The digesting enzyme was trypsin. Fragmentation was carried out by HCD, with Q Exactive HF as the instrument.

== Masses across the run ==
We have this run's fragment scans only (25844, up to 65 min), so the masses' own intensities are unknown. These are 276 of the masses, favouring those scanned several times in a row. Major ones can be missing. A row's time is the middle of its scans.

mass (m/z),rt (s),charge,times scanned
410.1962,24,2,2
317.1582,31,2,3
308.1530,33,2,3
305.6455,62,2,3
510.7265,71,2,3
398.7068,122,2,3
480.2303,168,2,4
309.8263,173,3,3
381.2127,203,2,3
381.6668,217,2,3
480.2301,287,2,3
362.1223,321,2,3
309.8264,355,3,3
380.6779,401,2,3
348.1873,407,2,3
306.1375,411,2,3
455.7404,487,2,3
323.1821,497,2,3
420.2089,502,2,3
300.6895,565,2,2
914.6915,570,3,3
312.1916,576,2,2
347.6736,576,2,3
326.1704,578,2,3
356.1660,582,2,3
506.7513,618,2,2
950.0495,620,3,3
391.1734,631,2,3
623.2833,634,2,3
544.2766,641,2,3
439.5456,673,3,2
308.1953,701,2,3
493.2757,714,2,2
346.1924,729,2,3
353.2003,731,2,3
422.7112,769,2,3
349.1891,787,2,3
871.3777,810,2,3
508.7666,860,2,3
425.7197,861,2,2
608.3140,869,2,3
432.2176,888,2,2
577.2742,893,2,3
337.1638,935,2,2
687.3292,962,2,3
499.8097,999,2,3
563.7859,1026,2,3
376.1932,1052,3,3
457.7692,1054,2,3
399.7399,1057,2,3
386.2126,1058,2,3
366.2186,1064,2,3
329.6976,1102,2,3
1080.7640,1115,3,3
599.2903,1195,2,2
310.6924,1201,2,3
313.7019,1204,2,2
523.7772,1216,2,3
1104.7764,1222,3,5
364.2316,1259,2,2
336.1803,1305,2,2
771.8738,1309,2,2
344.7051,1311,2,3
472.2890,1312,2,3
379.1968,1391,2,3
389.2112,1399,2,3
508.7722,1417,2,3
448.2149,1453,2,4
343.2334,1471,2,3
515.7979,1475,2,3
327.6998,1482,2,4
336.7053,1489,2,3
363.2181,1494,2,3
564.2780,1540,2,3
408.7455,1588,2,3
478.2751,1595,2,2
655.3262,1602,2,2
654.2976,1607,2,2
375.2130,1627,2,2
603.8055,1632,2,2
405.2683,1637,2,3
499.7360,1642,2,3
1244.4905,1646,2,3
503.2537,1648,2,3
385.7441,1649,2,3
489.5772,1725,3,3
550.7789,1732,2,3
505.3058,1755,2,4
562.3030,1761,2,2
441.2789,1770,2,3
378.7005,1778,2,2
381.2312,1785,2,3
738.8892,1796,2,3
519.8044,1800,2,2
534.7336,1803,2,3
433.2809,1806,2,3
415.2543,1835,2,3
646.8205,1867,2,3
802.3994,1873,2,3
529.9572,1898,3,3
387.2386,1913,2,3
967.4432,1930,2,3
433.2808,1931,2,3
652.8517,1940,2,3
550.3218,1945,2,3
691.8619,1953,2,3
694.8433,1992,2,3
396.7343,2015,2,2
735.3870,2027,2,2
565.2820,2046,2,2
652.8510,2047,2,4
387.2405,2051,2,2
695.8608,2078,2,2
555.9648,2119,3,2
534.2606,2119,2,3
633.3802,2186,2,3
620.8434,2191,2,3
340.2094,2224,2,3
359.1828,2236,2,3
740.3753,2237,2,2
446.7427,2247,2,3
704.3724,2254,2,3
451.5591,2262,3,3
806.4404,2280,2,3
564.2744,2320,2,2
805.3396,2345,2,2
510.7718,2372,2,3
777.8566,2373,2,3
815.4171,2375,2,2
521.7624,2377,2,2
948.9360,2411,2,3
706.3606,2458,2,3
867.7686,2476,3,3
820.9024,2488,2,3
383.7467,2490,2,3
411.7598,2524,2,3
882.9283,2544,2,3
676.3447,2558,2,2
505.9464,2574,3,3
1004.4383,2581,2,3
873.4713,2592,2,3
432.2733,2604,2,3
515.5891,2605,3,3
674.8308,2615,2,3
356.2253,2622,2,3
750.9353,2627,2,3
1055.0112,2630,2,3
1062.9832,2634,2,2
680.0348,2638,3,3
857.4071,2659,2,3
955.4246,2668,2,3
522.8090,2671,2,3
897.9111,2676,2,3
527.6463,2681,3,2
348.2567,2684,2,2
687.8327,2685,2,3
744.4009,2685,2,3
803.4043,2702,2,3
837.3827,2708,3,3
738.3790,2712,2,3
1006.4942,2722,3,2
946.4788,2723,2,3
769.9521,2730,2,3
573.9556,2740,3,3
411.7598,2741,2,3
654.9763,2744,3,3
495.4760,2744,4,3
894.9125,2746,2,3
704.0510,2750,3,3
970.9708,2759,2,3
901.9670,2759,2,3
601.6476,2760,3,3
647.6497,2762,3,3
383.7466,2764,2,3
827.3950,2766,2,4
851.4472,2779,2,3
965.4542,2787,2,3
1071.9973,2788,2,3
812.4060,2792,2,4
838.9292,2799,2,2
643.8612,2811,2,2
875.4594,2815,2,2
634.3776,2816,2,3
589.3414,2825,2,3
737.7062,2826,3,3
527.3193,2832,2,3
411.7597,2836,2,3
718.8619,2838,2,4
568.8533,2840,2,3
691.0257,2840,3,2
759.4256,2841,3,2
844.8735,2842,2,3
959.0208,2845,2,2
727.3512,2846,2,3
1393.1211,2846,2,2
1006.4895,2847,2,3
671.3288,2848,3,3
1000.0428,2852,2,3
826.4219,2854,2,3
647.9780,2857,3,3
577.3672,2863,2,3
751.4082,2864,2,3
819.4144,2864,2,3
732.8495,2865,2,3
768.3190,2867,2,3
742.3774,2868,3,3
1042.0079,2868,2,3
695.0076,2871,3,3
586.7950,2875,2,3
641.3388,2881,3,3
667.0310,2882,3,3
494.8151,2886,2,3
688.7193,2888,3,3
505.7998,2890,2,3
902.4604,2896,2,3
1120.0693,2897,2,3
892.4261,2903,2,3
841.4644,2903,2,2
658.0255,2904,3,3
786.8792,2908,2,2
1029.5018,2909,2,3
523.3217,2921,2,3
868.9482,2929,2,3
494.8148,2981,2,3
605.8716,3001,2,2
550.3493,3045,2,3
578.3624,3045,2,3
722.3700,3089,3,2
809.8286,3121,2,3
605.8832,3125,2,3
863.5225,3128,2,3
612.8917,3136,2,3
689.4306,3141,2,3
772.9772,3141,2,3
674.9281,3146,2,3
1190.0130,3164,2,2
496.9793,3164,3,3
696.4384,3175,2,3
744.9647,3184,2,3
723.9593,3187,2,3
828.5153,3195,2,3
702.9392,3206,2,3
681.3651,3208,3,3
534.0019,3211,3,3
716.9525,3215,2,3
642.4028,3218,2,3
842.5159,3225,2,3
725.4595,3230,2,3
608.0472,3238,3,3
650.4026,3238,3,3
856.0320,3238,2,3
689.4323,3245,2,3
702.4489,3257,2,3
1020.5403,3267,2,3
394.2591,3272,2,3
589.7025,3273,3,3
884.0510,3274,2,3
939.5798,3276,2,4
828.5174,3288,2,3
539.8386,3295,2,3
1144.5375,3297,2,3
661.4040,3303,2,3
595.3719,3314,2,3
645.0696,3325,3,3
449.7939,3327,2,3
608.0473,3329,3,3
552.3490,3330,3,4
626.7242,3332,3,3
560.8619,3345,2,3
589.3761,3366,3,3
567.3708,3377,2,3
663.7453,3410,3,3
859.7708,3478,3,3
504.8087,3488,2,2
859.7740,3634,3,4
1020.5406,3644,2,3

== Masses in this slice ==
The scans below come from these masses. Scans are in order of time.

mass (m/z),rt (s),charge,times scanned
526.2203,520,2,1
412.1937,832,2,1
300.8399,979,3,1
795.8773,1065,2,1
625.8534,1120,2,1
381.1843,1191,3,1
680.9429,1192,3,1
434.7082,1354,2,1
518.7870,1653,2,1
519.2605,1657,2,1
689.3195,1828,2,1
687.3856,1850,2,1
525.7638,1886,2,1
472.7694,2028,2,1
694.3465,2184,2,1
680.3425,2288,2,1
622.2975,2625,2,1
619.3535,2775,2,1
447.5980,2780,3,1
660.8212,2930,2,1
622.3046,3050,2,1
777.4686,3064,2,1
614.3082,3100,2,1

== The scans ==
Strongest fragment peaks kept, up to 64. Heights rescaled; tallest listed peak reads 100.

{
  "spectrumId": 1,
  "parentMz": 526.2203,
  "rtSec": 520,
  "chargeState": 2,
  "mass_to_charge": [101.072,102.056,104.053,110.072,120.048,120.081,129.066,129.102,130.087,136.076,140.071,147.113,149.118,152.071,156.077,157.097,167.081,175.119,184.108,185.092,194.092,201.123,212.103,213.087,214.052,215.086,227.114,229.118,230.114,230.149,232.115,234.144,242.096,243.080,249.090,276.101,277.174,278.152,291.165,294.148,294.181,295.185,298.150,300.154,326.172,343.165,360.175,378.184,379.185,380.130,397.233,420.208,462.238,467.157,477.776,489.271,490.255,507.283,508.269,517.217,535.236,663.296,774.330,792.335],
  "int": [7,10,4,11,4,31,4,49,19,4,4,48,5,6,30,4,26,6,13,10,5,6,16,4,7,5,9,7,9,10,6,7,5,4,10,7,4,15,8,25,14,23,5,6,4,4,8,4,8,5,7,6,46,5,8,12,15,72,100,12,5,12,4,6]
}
Explained peaks: 147.113 (y1 +K), 234.144 (y2 +S), 291.165 (y3 +G), 420.208 (y4 +E), 535.236 (y5 +D), 663.296 (y7 +GA), 792.335 (y8 +E), 129.102 (y1-18), 130.087 (y1-17), 774.330 (y8-18), 242.096 (b2-18), 243.080 (b2-17), 101.072 (a1), 102.056 (imm(E)), 104.053 (imm(M))
Suggested sequence: QMEGADEGSK
Certainty: 99%
Not ruled out: nothing close

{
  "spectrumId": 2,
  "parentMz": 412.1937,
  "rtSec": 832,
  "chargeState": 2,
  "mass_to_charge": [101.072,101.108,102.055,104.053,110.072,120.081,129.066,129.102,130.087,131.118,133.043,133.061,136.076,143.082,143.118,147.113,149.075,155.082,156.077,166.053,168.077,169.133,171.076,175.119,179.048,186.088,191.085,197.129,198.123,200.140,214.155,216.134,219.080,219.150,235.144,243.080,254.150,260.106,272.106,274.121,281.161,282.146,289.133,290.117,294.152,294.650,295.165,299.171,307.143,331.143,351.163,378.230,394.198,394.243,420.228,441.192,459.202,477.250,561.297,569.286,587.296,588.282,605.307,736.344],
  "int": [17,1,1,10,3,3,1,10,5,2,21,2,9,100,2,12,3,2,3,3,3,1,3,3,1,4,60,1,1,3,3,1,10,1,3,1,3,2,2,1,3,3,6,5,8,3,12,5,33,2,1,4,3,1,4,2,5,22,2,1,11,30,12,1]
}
Explained peaks: 147.113 (y1 +K), 307.143 (y2 +C(+57.02)), 420.228 (y3 +L), 477.250 (y4 +G), 605.307 (y5 +Q), 736.344 (y6 +M), 219.080 (b2 +SM), 129.102 (y1-18), 130.087 (y1-17), 289.133 (y2-18), 290.117 (y2-17), 588.282 (y5-17), 191.085 (a2), 186.088 (int. QG), 260.106 (int. MQ), 274.121 (int. LC(+57.02)), 299.171 (int. QGL), 331.143 (int. GLC(+57.02)), 459.202 (int. QGLC(+57.02)), 101.072 (imm(Q)), 101.108 (imm(K)), 104.053 (imm(M)), 133.043 (imm(C(cam)))
Suggested sequence: SMQGLC(+57.02)K
Certainty: 99%
Not ruled out: nothing close

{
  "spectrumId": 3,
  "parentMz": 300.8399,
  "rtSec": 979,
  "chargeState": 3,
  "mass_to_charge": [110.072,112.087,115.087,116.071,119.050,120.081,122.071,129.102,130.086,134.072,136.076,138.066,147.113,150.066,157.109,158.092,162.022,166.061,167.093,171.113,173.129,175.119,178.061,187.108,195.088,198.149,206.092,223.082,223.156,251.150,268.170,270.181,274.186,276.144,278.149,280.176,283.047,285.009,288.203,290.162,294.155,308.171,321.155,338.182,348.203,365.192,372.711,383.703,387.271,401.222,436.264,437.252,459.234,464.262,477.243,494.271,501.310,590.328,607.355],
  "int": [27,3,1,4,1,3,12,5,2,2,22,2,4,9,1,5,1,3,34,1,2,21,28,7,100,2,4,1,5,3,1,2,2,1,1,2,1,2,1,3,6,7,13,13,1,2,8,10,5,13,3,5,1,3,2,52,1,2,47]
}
Explained peaks: 175.119 (y1 +R), 338.182 (y2 +Y), 437.252 (y3 +V), 494.271 (y4 +G), 607.355 (y5 +I), 372.711 (y6^2 +H), 401.222 (y7^2 +G), 294.155 (b3 +VGH), 464.262 (b5 +IG), 157.109 (y1-18), 158.092 (y1-17), 321.155 (y2-17), 477.243 (y4-17), 590.328 (y5-17), 276.144 (b3-18), 129.102 (a2), 436.264 (a5), 167.093 (int. GH-28), 171.113 (int. IG), 195.088 (int. GH), 223.156 (int. HI-28), 251.150 (int. HI), 270.181 (int. IGV), 308.171 (int. GHI), 365.192 (int. GHIG), 110.072 (imm(H)), 112.087 (imm(R-17)), 136.076 (imm(Y))
Suggested sequence: VGHIGVYR
Certainty: 99%
Not ruled out: nothing close

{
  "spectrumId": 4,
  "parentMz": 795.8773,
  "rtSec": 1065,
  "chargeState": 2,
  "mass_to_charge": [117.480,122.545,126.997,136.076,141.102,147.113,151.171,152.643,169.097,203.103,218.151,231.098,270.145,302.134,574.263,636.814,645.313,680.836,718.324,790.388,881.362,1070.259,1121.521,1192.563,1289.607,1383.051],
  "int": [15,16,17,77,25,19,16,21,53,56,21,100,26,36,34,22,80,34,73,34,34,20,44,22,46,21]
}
Explained peaks: 147.113 (y1 +K), 218.151 (y2 +A), 790.388 (y8), 1121.521 (y11 +TET), 1192.563 (y12 +A), 1289.607 (y13 +P), 645.313 (y13^2), 680.836 (y14^2 +A), 231.098 (b2 +TE), 302.134 (b3 +A), 636.814 (y13-17^2), 203.103 (a2), 141.102 (int. AP-28), 169.097 (int. AP), 270.145 (int. PAT)
Suggested sequence: TEAPATETTEAAAEAK
Certainty: 90%
Not ruled out: nothing close

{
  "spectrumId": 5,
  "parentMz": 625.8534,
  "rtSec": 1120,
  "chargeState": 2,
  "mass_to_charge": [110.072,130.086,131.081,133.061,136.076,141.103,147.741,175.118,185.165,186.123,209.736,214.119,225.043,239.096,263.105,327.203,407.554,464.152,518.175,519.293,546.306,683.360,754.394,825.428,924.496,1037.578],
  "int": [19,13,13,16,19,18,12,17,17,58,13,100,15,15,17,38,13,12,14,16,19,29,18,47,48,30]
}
Explained peaks: 175.118 (y1 +R), 546.306 (y5), 683.360 (y6 +H), 754.394 (y7 +A), 825.428 (y8 +A), 924.496 (y9 +V), 1037.578 (y10 +I), 519.293 (y10^2), 214.119 (b2 +NV), 327.203 (b3 +I), 186.123 (a2), 110.072 (imm(H))
Suggested sequence: NVIVAAHGNSLR
Certainty: 99%
Not ruled out: nothing close

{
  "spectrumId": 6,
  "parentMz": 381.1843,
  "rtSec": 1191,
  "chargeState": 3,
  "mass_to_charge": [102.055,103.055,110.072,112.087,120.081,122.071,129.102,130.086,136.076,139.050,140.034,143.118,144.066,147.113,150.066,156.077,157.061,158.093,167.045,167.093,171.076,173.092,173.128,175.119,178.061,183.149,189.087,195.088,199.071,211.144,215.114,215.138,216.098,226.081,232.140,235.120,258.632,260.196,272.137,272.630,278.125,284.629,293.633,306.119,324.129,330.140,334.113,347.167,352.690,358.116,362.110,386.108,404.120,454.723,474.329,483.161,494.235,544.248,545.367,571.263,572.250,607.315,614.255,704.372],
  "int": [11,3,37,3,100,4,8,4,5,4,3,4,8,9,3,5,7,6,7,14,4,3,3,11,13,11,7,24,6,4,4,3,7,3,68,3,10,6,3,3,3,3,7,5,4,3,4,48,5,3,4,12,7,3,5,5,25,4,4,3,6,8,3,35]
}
Explained peaks: 175.119 (y1 +R), 232.140 (y2 +G), 347.167 (y3 +D), 494.235 (y4 +F), 607.315 (y5 +L), 704.372 (y6 +P), 352.690 (y6^2), 158.093 (y1-17), 215.114 (y2-17), 330.140 (y3-17), 226.081 (b2-18), 216.098 (a2), 167.093 (int. GH-28), 183.149 (int. PL-28), 195.088 (int. GH), 211.144 (int. PL), 235.120 (int. HP), 306.119 (int. EGH-18), 324.129 (int. EGH), 102.055 (imm(E)), 110.072 (imm(H)), 112.087 (imm(R-17)), 120.081 (imm(F))
Suggested sequence: NEGHPLFDGR
Certainty: 99%
Not ruled out: nothing close

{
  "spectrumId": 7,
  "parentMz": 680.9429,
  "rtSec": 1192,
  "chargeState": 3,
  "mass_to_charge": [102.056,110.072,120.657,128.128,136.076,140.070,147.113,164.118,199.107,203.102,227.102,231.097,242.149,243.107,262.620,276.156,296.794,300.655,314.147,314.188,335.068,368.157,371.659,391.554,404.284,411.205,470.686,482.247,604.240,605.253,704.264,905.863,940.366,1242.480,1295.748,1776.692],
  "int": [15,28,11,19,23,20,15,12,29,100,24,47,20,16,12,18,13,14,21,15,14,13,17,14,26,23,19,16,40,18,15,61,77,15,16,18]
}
Explained peaks: 147.113 (y1 +K), 276.156 (y2 +E), 203.102 (y3^2 +E), 940.366 (y7), 470.686 (y7^2), 905.863 (y14^2), 604.240 (y14^3), 231.097 (b2 +TE), 199.107 (int. EP-28), 227.102 (int. EP), 368.157 (int. THE), 605.253 (int. PENYT), 102.056 (imm(E)), 110.072 (imm(H)), 136.076 (imm(Y))
Suggested sequence: TEPENYTHEPC(+57.02)YDEEK
Certainty: 90%
Not ruled out: nothing close

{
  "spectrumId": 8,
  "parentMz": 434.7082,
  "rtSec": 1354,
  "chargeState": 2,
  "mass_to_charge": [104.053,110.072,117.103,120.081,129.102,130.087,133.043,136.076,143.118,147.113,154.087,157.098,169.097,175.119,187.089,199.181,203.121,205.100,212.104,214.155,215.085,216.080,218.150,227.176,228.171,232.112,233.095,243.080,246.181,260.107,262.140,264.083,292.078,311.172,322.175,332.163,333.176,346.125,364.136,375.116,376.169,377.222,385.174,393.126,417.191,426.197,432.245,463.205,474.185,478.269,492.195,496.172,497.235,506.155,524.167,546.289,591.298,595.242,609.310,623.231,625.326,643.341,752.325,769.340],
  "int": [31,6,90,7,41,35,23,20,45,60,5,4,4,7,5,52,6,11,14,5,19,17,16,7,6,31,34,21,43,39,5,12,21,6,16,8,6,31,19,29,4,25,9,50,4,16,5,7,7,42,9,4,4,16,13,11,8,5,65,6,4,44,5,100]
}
Explained peaks: 147.113 (y1 +K), 246.181 (y2 +V), 377.222 (y3 +M), 478.269 (y4 +T), 609.310 (y5 +M), 769.340 (y6 +C(+57.02)), 385.174 (y6^2), 260.107 (b2 +VC(+57.02)), 492.195 (b4 +MT), 623.231 (b5 +M), 129.102 (y1-18), 130.087 (y1-17), 228.171 (y2-18), 591.298 (y5-18), 376.169 (y6-18^2), 474.185 (b4-18), 232.112 (a2), 595.242 (a5), 426.197 (precursor-17^2), 205.100 (int. MT-28), 215.085 (int. MT-18), 233.095 (int. MT), 264.083 (int. C(+57.02)M-28), 292.078 (int. C(+57.02)M), 332.163 (int. TMV), 346.125 (int. MTM-18), 364.136 (int. MTM), 375.116 (int. C(+57.02)MT-18), 393.126 (int. C(+57.02)MT), 463.205 (int. MTMV), 524.167 (int. C(+57.02)MTM), 104.053 (imm(M)), 133.043 (imm(C(cam)))
Suggested sequence: VC(+57.02)MTMVK
Certainty: 99%
Not ruled out: nothing close

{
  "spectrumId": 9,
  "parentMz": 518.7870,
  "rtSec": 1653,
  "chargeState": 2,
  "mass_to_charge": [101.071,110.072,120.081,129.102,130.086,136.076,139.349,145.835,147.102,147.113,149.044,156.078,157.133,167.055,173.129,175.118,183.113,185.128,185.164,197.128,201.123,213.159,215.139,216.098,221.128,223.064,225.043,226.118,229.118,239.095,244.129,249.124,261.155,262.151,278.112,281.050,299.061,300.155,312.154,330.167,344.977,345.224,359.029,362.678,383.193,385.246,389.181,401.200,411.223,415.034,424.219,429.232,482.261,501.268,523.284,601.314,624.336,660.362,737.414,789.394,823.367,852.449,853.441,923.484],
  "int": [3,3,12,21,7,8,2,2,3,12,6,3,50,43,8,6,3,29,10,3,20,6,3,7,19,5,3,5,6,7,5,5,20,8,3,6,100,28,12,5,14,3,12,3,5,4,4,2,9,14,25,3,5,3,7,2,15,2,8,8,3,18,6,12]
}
Explained peaks: 147.113 (y1 +K), 261.155 (y2 +N), 424.219 (y3 +Y), 523.284 (y4 +V), 262.151 (y4^2), 624.336 (y5 +T), 737.414 (y6 +I), 852.449 (y7 +D), 923.484 (y8 +A), 185.128 (b2 +LA), 300.155 (b3 +D), 129.102 (y1-18), 130.086 (y1-17), 244.129 (y2-17), 157.133 (a2), 312.154 (int. DIT-18), 330.167 (int. DIT), 401.200 (int. ADIT), 429.232 (int. DITV), 136.076 (imm(Y))
Suggested sequence: LADITVYNK
Certainty: 99%
Not ruled out: nothing close

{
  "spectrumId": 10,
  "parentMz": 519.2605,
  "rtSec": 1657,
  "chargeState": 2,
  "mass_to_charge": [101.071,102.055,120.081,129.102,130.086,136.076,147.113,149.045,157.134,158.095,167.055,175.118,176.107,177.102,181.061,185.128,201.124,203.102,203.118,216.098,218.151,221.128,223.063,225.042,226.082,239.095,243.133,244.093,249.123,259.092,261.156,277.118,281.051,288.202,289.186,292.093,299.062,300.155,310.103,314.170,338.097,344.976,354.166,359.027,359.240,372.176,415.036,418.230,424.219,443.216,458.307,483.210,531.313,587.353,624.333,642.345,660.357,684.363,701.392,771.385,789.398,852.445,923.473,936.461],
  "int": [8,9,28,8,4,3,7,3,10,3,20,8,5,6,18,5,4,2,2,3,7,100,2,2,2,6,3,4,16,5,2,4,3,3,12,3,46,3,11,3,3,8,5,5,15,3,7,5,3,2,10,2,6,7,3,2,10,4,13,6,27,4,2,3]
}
Explained peaks: 147.113 (y1 +K), 218.151 (y2 +A), 289.186 (y3 +A), 418.230 (y4 +E), 531.313 (y5 +L), 660.357 (y6 +E), 789.398 (y7 +E), 936.461 (y8 +F), 249.123 (b2 +TF), 129.102 (y1-18), 130.086 (y1-17), 201.124 (y2-17), 642.345 (y6-18), 771.385 (y7-18), 221.128 (a2), 243.133 (int. EL), 259.092 (int. EE), 277.118 (int. FE), 314.170 (int. LEA), 354.166 (int. EEL-18), 372.176 (int. EEL), 443.216 (int. ELEA), 102.055 (imm(E)), 120.081 (imm(F))
Suggested sequence: TFEELEAAK
Certainty: 99%
Not ruled out: nothing close

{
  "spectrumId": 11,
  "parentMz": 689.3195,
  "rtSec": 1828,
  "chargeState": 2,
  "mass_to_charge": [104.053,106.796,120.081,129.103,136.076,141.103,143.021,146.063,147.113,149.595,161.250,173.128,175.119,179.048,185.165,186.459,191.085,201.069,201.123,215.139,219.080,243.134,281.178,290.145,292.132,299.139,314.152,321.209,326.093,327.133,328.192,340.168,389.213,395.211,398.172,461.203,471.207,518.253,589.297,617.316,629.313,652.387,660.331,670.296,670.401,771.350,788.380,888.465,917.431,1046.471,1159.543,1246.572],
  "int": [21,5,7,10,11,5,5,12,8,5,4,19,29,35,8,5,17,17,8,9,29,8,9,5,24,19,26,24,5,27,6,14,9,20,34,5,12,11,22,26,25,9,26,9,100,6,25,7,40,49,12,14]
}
Explained peaks: 175.119 (y1 +R), 290.145 (y2 +D), 389.213 (y3 +V), 518.253 (y4 +E), 589.297 (y5 +A), 660.331 (y6 +A), 788.380 (y7 +Q), 917.431 (y8 +E), 1046.471 (y9 +E), 1159.543 (y10 +I), 1246.572 (y11 +S), 219.080 (b2 +MS), 461.203 (b4 +IE), 771.350 (y7-17), 201.069 (b2-18), 314.152 (b3-18), 191.085 (a2), 173.128 (int. SI-28), 201.123 (int. SI), 215.139 (int. IE-28), 243.134 (int. IE), 104.053 (imm(M))
Suggested sequence: MSIEEQAAEVDR
Certainty: 99%
Not ruled out: nothing close

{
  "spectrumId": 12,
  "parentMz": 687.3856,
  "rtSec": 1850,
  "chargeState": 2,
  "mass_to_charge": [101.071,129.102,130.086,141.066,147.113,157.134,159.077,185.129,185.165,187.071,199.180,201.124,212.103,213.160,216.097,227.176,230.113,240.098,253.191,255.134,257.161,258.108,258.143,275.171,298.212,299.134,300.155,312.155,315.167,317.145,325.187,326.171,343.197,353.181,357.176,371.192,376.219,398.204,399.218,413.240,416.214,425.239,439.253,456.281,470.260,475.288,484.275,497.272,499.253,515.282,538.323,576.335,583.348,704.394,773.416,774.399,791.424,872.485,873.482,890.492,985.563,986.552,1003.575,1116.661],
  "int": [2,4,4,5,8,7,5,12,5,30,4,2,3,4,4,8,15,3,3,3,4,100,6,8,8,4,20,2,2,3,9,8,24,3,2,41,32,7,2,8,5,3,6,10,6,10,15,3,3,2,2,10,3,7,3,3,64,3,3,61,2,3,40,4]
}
Explained peaks: 147.113 (y1 +K), 275.171 (y2 +Q), 376.219 (y3 +T), 475.288 (y4 +V), 576.335 (y5 +T), 704.394 (y6 +Q), 791.424 (y7 +S), 890.492 (y8 +V), 1003.575 (y9 +L), 1116.661 (y10 +L), 187.071 (b2 +AD), 258.108 (b3 +A), 371.192 (b4 +L), 484.275 (b5 +L), 583.348 (b6 +V), 129.102 (y1-18), 130.086 (y1-17), 257.161 (y2-18), 258.143 (y2-17), 773.416 (y7-18), 774.399 (y7-17), 872.485 (y8-18), 985.563 (y9-18), 986.552 (y9-17), 240.098 (b3-18), 353.181 (b4-18), 159.077 (a2), 230.113 (a3), 343.197 (a4), 456.281 (a5), 157.134 (int. AL-28), 185.129 (int. AL), 185.165 (int. LV-28), 199.180 (int. LL-28), 201.124 (int. TV), 213.160 (int. LV), 216.097 (int. SQ), 227.176 (int. LL), 298.212 (int. ALL), 299.134 (int. SQT-18), 300.155 (int. DAL), 315.167 (int. VSQ), 317.145 (int. SQT), 413.240 (int. DALL), 416.214 (int. VSQT), 101.071 (imm(Q)), 873.482 (y8-18+i)
Suggested sequence: ADALLVSQTVTQK
Certainty: 99%
Not ruled out: nothing close

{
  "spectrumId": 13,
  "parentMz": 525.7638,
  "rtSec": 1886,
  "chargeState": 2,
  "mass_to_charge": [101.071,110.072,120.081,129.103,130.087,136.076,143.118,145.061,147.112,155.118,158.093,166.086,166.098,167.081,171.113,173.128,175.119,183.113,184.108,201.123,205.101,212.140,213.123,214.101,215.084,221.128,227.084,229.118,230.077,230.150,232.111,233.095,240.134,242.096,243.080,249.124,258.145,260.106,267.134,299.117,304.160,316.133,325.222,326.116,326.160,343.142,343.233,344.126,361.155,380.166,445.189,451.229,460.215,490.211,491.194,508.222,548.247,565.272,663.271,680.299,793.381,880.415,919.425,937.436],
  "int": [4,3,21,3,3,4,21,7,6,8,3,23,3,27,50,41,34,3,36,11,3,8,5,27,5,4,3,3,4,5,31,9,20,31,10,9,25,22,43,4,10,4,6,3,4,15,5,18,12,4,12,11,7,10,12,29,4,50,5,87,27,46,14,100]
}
Explained peaks: 175.119 (y1 +R), 304.160 (y2 +E), 451.229 (y3 +F), 565.272 (y4 +N), 680.299 (y5 +D), 793.381 (y6 +L), 880.415 (y7 +S), 937.436 (y8 +G), 171.113 (b2 +LG), 258.145 (b3 +S), 158.093 (y1-17), 548.247 (y4-17), 663.271 (y5-17), 919.425 (y8-18), 460.215 (y8-18^2), 240.134 (b3-18), 143.118 (a2), 230.150 (a3), 145.061 (int. GS), 173.128 (int. SL-28), 183.113 (int. SL-18), 201.123 (int. SL), 229.118 (int. LD), 230.077 (int. DN), 120.081 (imm(F))
Suggested sequence: LGSLDNFER
Certainty: 99%
Not ruled out: nothing close

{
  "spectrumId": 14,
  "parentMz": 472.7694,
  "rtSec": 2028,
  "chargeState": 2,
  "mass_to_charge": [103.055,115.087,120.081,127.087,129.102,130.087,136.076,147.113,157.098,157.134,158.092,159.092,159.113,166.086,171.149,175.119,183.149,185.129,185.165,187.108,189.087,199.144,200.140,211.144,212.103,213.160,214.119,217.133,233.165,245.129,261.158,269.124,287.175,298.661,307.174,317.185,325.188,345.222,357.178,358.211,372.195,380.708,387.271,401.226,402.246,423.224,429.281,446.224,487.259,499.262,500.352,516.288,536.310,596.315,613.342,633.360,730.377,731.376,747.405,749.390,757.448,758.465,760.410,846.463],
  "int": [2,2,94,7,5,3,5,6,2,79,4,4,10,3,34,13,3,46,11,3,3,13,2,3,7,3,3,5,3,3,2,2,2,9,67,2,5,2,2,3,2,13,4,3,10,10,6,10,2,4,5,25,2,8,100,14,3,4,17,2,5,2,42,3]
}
Explained peaks: 175.119 (y1 +R), 345.222 (y3 +GL), 402.246 (y4 +G), 516.288 (y5 +N), 613.342 (y6 +P), 307.174 (y6^2), 760.410 (y7 +F), 380.708 (y7^2), 185.129 (b2 +AI), 158.092 (y1-17), 499.262 (y5-17), 596.315 (y6-17), 298.661 (y6-17^2), 372.195 (y7-17^2), 157.134 (a2), 212.103 (int. PN), 217.133 (int. FP-28), 233.165 (int. IF-28), 245.129 (int. FP), 261.158 (int. IF), 269.124 (int. PNG), 358.211 (int. IFP), 120.081 (imm(F))
Suggested sequence: AIFPNGGLR
Certainty: 99%
Not ruled out: nothing close

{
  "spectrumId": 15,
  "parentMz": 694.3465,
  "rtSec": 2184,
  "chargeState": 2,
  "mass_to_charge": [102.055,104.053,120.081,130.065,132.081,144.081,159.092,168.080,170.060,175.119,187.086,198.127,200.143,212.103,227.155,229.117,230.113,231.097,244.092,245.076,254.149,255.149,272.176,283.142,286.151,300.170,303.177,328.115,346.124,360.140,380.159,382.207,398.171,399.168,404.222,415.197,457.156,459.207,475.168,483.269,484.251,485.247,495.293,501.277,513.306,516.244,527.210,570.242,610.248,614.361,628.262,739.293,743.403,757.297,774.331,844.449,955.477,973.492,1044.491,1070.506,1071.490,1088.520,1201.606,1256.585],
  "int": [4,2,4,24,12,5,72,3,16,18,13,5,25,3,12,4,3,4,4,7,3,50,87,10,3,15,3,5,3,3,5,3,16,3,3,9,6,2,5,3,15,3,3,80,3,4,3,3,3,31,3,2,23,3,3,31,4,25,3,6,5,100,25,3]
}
Explained peaks: 175.119 (y1 +R), 303.177 (y2 +Q), 404.222 (y3 +T), 501.277 (y4 +P), 614.361 (y5 +I), 743.403 (y6 +E), 844.449 (y7 +T), 973.492 (y8 +E), 1088.520 (y9 +D), 1201.606 (y10 +L), 300.170 (b2 +WL), 415.197 (b3 +D), 774.331 (b6 +ETE), 286.151 (y2-17), 483.269 (y4-18), 484.251 (y4-17), 955.477 (y8-18), 1070.506 (y9-18), 1071.490 (y9-17), 272.176 (a2), 212.103 (int. TQ-18), 229.117 (int. LD), 230.113 (int. TQ), 231.097 (int. ET), 245.076 (int. DE), 328.115 (int. DET-18), 346.124 (int. DET), 360.140 (int. ETE), 459.207 (int. LDET), 475.168 (int. DETE), 102.055 (imm(E)), 159.092 (imm(W))
Suggested sequence: WLDETEIPTQR
Certainty: 99%
Not ruled out: nothing close

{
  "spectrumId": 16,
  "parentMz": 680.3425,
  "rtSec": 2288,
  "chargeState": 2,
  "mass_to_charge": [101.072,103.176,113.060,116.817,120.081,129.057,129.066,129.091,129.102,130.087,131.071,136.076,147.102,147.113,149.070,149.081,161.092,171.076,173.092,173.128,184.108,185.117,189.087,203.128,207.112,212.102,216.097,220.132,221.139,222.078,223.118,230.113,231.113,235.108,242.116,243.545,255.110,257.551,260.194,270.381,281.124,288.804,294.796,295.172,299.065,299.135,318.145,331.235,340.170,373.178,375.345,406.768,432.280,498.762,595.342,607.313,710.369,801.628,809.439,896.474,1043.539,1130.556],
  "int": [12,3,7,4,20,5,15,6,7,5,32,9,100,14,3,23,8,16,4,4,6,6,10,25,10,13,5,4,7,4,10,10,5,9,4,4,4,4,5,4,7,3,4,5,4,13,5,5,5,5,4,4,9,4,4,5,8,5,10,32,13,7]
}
Explained peaks: 147.113 (y1 +K), 260.194 (y2 +I), 331.235 (y3 +A), 432.280 (y4 +T), 595.342 (y5 +Y), 710.369 (y6 +D), 809.439 (y7 +V), 896.474 (y8 +S), 1043.539 (y9 +F), 1130.556 (y10 +S), 129.066 (b2 +GA), 230.113 (b3 +T), 129.102 (y1-18), 130.087 (y1-17), 607.313 (y11-18^2), 212.102 (b3-18), 299.135 (b4-18), 101.072 (a2), 120.081 (imm(F)), 136.076 (imm(Y))
Suggested sequence: GATSFSVDYTAIK
Certainty: 99%
Not ruled out: nothing close

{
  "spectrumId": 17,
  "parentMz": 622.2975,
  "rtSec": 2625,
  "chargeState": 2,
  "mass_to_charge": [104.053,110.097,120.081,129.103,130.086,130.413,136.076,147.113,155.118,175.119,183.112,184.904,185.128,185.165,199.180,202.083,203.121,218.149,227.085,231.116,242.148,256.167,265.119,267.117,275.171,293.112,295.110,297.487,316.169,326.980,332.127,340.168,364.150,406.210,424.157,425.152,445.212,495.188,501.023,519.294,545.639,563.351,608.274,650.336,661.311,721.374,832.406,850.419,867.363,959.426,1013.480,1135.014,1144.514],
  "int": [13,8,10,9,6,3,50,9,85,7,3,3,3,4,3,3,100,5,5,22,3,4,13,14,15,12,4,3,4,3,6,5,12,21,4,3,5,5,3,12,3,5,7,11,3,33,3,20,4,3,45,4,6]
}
Explained peaks: 147.113 (y1 +K), 218.149 (y2 +A), 275.171 (y3 +G), 406.210 (y4 +M), 519.294 (y5 +L), 650.336 (y6 +M), 721.374 (y7 +A), 850.419 (y8 +E), 1013.480 (y9 +Y), 1144.514 (y10 +M), 231.116 (b2 +VM), 129.103 (y1-18), 130.086 (y1-17), 832.406 (y8-18), 203.121 (a2), 265.119 (int. YE-28), 267.117 (int. MY-28), 293.112 (int. YE), 295.110 (int. MY), 316.169 (int. AML), 332.127 (int. EAM), 364.150 (int. YEA), 445.212 (int. EAML), 495.188 (int. MYEA), 104.053 (imm(M)), 136.076 (imm(Y))
Suggested sequence: VMYEAMLMGAK
Certainty: 99%
Not ruled out: nothing close

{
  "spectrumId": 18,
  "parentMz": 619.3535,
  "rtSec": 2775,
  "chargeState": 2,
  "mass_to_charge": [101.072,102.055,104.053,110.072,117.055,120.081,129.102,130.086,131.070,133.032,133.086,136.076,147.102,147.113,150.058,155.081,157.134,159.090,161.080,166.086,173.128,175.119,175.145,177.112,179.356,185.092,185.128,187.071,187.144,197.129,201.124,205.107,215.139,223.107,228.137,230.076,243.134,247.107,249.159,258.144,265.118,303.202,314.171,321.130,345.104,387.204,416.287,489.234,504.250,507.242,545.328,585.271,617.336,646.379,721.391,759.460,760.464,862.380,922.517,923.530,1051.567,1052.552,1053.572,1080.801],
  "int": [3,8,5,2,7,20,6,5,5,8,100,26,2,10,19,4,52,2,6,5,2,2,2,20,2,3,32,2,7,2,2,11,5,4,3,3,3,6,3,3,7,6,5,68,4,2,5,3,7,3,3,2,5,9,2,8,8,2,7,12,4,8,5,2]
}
Explained peaks: 147.113 (y1 +K), 303.202 (y3 +GV), 416.287 (y4 +I), 545.328 (y5 +E), 646.379 (y6 +T), 759.460 (y7 +L), 922.517 (y8 +Y), 1051.567 (y9 +E), 185.128 (b2 +AL), 314.171 (b3 +E), 129.102 (y1-18), 130.086 (y1-17), 157.134 (a2), 507.242 (int. EYLT), 102.055 (imm(E)), 136.076 (imm(Y)), 760.464 (y7+i)
Suggested sequence: ALEYLTEIGVK with an M+2 precursor
Certainty: 99%
Not ruled out: nothing close

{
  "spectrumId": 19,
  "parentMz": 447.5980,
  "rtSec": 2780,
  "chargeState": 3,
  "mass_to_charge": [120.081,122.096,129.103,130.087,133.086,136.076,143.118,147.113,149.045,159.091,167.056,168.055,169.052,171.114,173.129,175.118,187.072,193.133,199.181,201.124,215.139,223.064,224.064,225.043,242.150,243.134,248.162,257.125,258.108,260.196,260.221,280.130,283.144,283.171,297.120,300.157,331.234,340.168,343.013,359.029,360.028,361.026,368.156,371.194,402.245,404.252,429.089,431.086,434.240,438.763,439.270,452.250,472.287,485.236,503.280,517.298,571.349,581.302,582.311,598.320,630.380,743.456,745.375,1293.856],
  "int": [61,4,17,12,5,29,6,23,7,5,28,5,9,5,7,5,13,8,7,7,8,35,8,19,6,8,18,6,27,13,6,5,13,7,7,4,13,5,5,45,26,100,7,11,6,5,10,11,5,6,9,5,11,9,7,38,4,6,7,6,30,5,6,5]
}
Explained peaks: 147.113 (y1 +K), 260.196 (y2 +L), 331.234 (y3 +A), 517.298 (y5 +GE), 630.380 (y6 +L), 485.236 (b5), 598.320 (b6 +L), 129.103 (y1-18), 130.087 (y1-17), 201.124 (a2)
Suggested sequence: VEQGALILGEALK
Certainty: 99%
Not ruled out: nothing close

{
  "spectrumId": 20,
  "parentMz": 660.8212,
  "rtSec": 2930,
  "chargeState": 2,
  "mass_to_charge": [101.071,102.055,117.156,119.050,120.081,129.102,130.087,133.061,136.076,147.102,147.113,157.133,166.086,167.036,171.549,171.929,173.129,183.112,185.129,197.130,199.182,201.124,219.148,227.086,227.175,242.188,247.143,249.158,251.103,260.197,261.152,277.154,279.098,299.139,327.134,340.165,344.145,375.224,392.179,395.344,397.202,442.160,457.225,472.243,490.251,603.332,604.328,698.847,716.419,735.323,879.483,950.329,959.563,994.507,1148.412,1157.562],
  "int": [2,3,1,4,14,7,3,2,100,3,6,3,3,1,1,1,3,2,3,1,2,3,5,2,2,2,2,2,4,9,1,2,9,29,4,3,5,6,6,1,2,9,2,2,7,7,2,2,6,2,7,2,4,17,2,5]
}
Explained peaks: 147.113 (y1 +K), 260.197 (y2 +L), 375.224 (y3 +D), 490.251 (y4 +D), 603.332 (y5 +I), 716.419 (y6 +L), 879.483 (y7 +Y), 994.507 (y8 +D), 1157.562 (y9 +Y), 327.134 (b2 +YY), 442.160 (b3 +D), 129.102 (y1-18), 130.087 (y1-17), 242.188 (y2-18), 472.243 (y4-18), 299.139 (a2), 199.182 (int. LI-28), 227.175 (int. LI), 249.158 (int. YL-28), 251.103 (int. YD-28), 277.154 (int. YL), 279.098 (int. YD), 344.145 (int. IDD), 392.179 (int. DYL), 136.076 (imm(Y))
Suggested sequence: YYDYLIDDLK
Certainty: 99%
Not ruled out: nothing close

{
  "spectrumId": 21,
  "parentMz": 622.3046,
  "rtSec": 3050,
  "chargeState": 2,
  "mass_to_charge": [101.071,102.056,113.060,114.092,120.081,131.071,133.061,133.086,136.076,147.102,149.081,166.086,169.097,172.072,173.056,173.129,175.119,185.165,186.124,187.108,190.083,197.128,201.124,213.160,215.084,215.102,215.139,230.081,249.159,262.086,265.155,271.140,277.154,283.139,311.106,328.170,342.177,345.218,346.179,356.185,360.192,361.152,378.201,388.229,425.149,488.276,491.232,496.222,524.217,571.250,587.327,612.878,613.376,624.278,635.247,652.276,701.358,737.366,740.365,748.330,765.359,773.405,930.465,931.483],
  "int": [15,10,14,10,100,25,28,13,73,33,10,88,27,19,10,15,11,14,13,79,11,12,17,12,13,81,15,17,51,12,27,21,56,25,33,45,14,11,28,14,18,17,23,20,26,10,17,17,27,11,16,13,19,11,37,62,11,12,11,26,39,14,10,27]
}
Explained peaks: 166.086 (y1 +F), 265.155 (y2 +V), 311.106 (b2 +YM(+15.99)), 425.149 (b3 +N), 524.217 (b4 +V), 652.276 (b6 +GA), 765.359 (b7 +I), 361.152 (b3-64), 635.247 (b6-17), 701.358 (b7-64), 748.330 (b7-17), 496.222 (a4), 624.278 (a6), 737.366 (a7), 271.140 (int. NVG), 342.177 (int. NVGA), 120.081 (imm(F)), 136.076 (imm(Y))
Suggested sequence: YM(+15.99)NVGAIVDVF
Certainty: 99%
Not ruled out: nothing close

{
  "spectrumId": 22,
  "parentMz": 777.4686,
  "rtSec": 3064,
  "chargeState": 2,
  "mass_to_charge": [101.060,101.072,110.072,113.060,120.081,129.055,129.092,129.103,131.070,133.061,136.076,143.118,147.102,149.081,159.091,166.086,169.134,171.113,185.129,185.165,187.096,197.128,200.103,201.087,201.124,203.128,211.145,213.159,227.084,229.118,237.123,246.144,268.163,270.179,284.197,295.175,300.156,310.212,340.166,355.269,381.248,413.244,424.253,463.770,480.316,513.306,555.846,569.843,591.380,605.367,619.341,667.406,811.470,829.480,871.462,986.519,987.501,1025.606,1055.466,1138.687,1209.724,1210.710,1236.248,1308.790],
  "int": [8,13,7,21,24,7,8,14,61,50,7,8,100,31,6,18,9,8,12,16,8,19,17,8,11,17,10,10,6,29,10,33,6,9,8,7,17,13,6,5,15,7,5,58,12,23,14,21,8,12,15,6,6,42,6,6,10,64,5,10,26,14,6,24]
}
Explained peaks: 133.061 (y1 +N), 246.144 (y2 +I), 619.341 (b5), 829.480 (b7 +PL), 463.770 (b8^2 +P), 1025.606 (b9 +V), 513.306 (b9^2), 1138.687 (b10 +I), 569.843 (b10^2), 1209.724 (b11 +A), 605.367 (b11^2), 1308.790 (b12 +V), 229.118 (y2-17), 811.470 (b7-18), 143.118 (int. AV-28), 169.134 (int. PV-28), 171.113 (int. AV), 185.129 (int. IA), 185.165 (int. VI-28), 197.128 (int. PV), 211.145 (int. PL), 213.159 (int. VI), 284.197 (int. VIA), 310.212 (int. LPV), 381.248 (int. PVIA), 480.316 (int. PVIAV), 120.081 (imm(F))
Suggested sequence: KIETFPLPVIAVIN
Certainty: 99%
Not ruled out: nothing close

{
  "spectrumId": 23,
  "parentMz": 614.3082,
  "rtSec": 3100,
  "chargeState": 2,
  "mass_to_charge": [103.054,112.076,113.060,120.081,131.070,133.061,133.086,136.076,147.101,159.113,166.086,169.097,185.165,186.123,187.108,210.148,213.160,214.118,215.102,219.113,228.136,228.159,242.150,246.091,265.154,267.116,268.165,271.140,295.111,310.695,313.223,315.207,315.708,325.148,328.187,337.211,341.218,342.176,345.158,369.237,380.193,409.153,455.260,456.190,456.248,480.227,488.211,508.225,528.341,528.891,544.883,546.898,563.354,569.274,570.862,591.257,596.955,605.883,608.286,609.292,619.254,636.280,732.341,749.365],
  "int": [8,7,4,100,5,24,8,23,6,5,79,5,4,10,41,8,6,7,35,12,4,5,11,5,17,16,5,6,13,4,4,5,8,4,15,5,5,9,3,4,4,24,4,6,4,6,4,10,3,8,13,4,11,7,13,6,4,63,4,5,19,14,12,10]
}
Relative to scan 21, the neutral mass is about 15.99 Da lighter. Shared peaks include that scan's y1 and y2. Moved by the same mass: scan 21's b2 to 295.111, b3 to 409.153, b4 to 508.225, b6 to 636.280, b7 to 749.365.
Explained peaks: 166.086 (y1 +F), 265.154 (y2 +V), 295.111 (b2 +YM), 409.153 (b3 +N), 508.225 (b4 +V), 636.280 (b6 +GA), 749.365 (b7 +I), 619.254 (b6-17), 732.341 (b7-17), 267.116 (a2), 480.227 (a4), 608.286 (a6), 185.165 (int. IV-28), 186.123 (int. NV-28), 187.108 (int. VD-28), 213.160 (int. IV), 214.118 (int. NV), 215.102 (int. VD), 228.136 (int. VGA), 242.150 (int. GAI), 246.091 (int. MN), 271.140 (int. NVG), 328.187 (int. IVD), 341.218 (int. VGAI), 342.176 (int. NVGA), 345.158 (int. MNV), 120.081 (imm(F)), 136.076 (imm(Y))
Suggested sequence: YMNVGAIVDVF
Certainty: 99%
Not ruled out: nothing close

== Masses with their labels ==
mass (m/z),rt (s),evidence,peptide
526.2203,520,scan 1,QMEGADEGSK
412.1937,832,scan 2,SMQGLC(+57.02)K
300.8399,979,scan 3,VGHIGVYR
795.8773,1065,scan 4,TEAPATETTEAAAEAK
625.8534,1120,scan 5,NVIVAAHGNSLR
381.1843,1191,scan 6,NEGHPLFDGR
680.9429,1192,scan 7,TEPENYTHEPC(+57.02)YDEEK
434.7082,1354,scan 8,VC(+57.02)MTMVK
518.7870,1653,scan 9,LADITVYNK
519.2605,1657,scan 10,TFEELEAAK
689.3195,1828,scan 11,MSIEEQAAEVDR
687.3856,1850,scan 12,ADALLVSQTVTQK
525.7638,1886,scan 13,LGSLDNFER
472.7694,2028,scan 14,AIFPNGGLR
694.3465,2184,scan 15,WLDETEIPTQR
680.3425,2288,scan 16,GATSFSVDYTAIK
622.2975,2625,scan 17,VMYEAMLMGAK
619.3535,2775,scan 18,ALEYLTEIGVK with an M+2 precursor
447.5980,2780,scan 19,VEQGALILGEALK
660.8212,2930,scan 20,YYDYLIDDLK
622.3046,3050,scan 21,YM(+15.99)NVGAIVDVF
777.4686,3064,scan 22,KIETFPLPVIAVIN
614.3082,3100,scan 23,YMNVGAIVDVF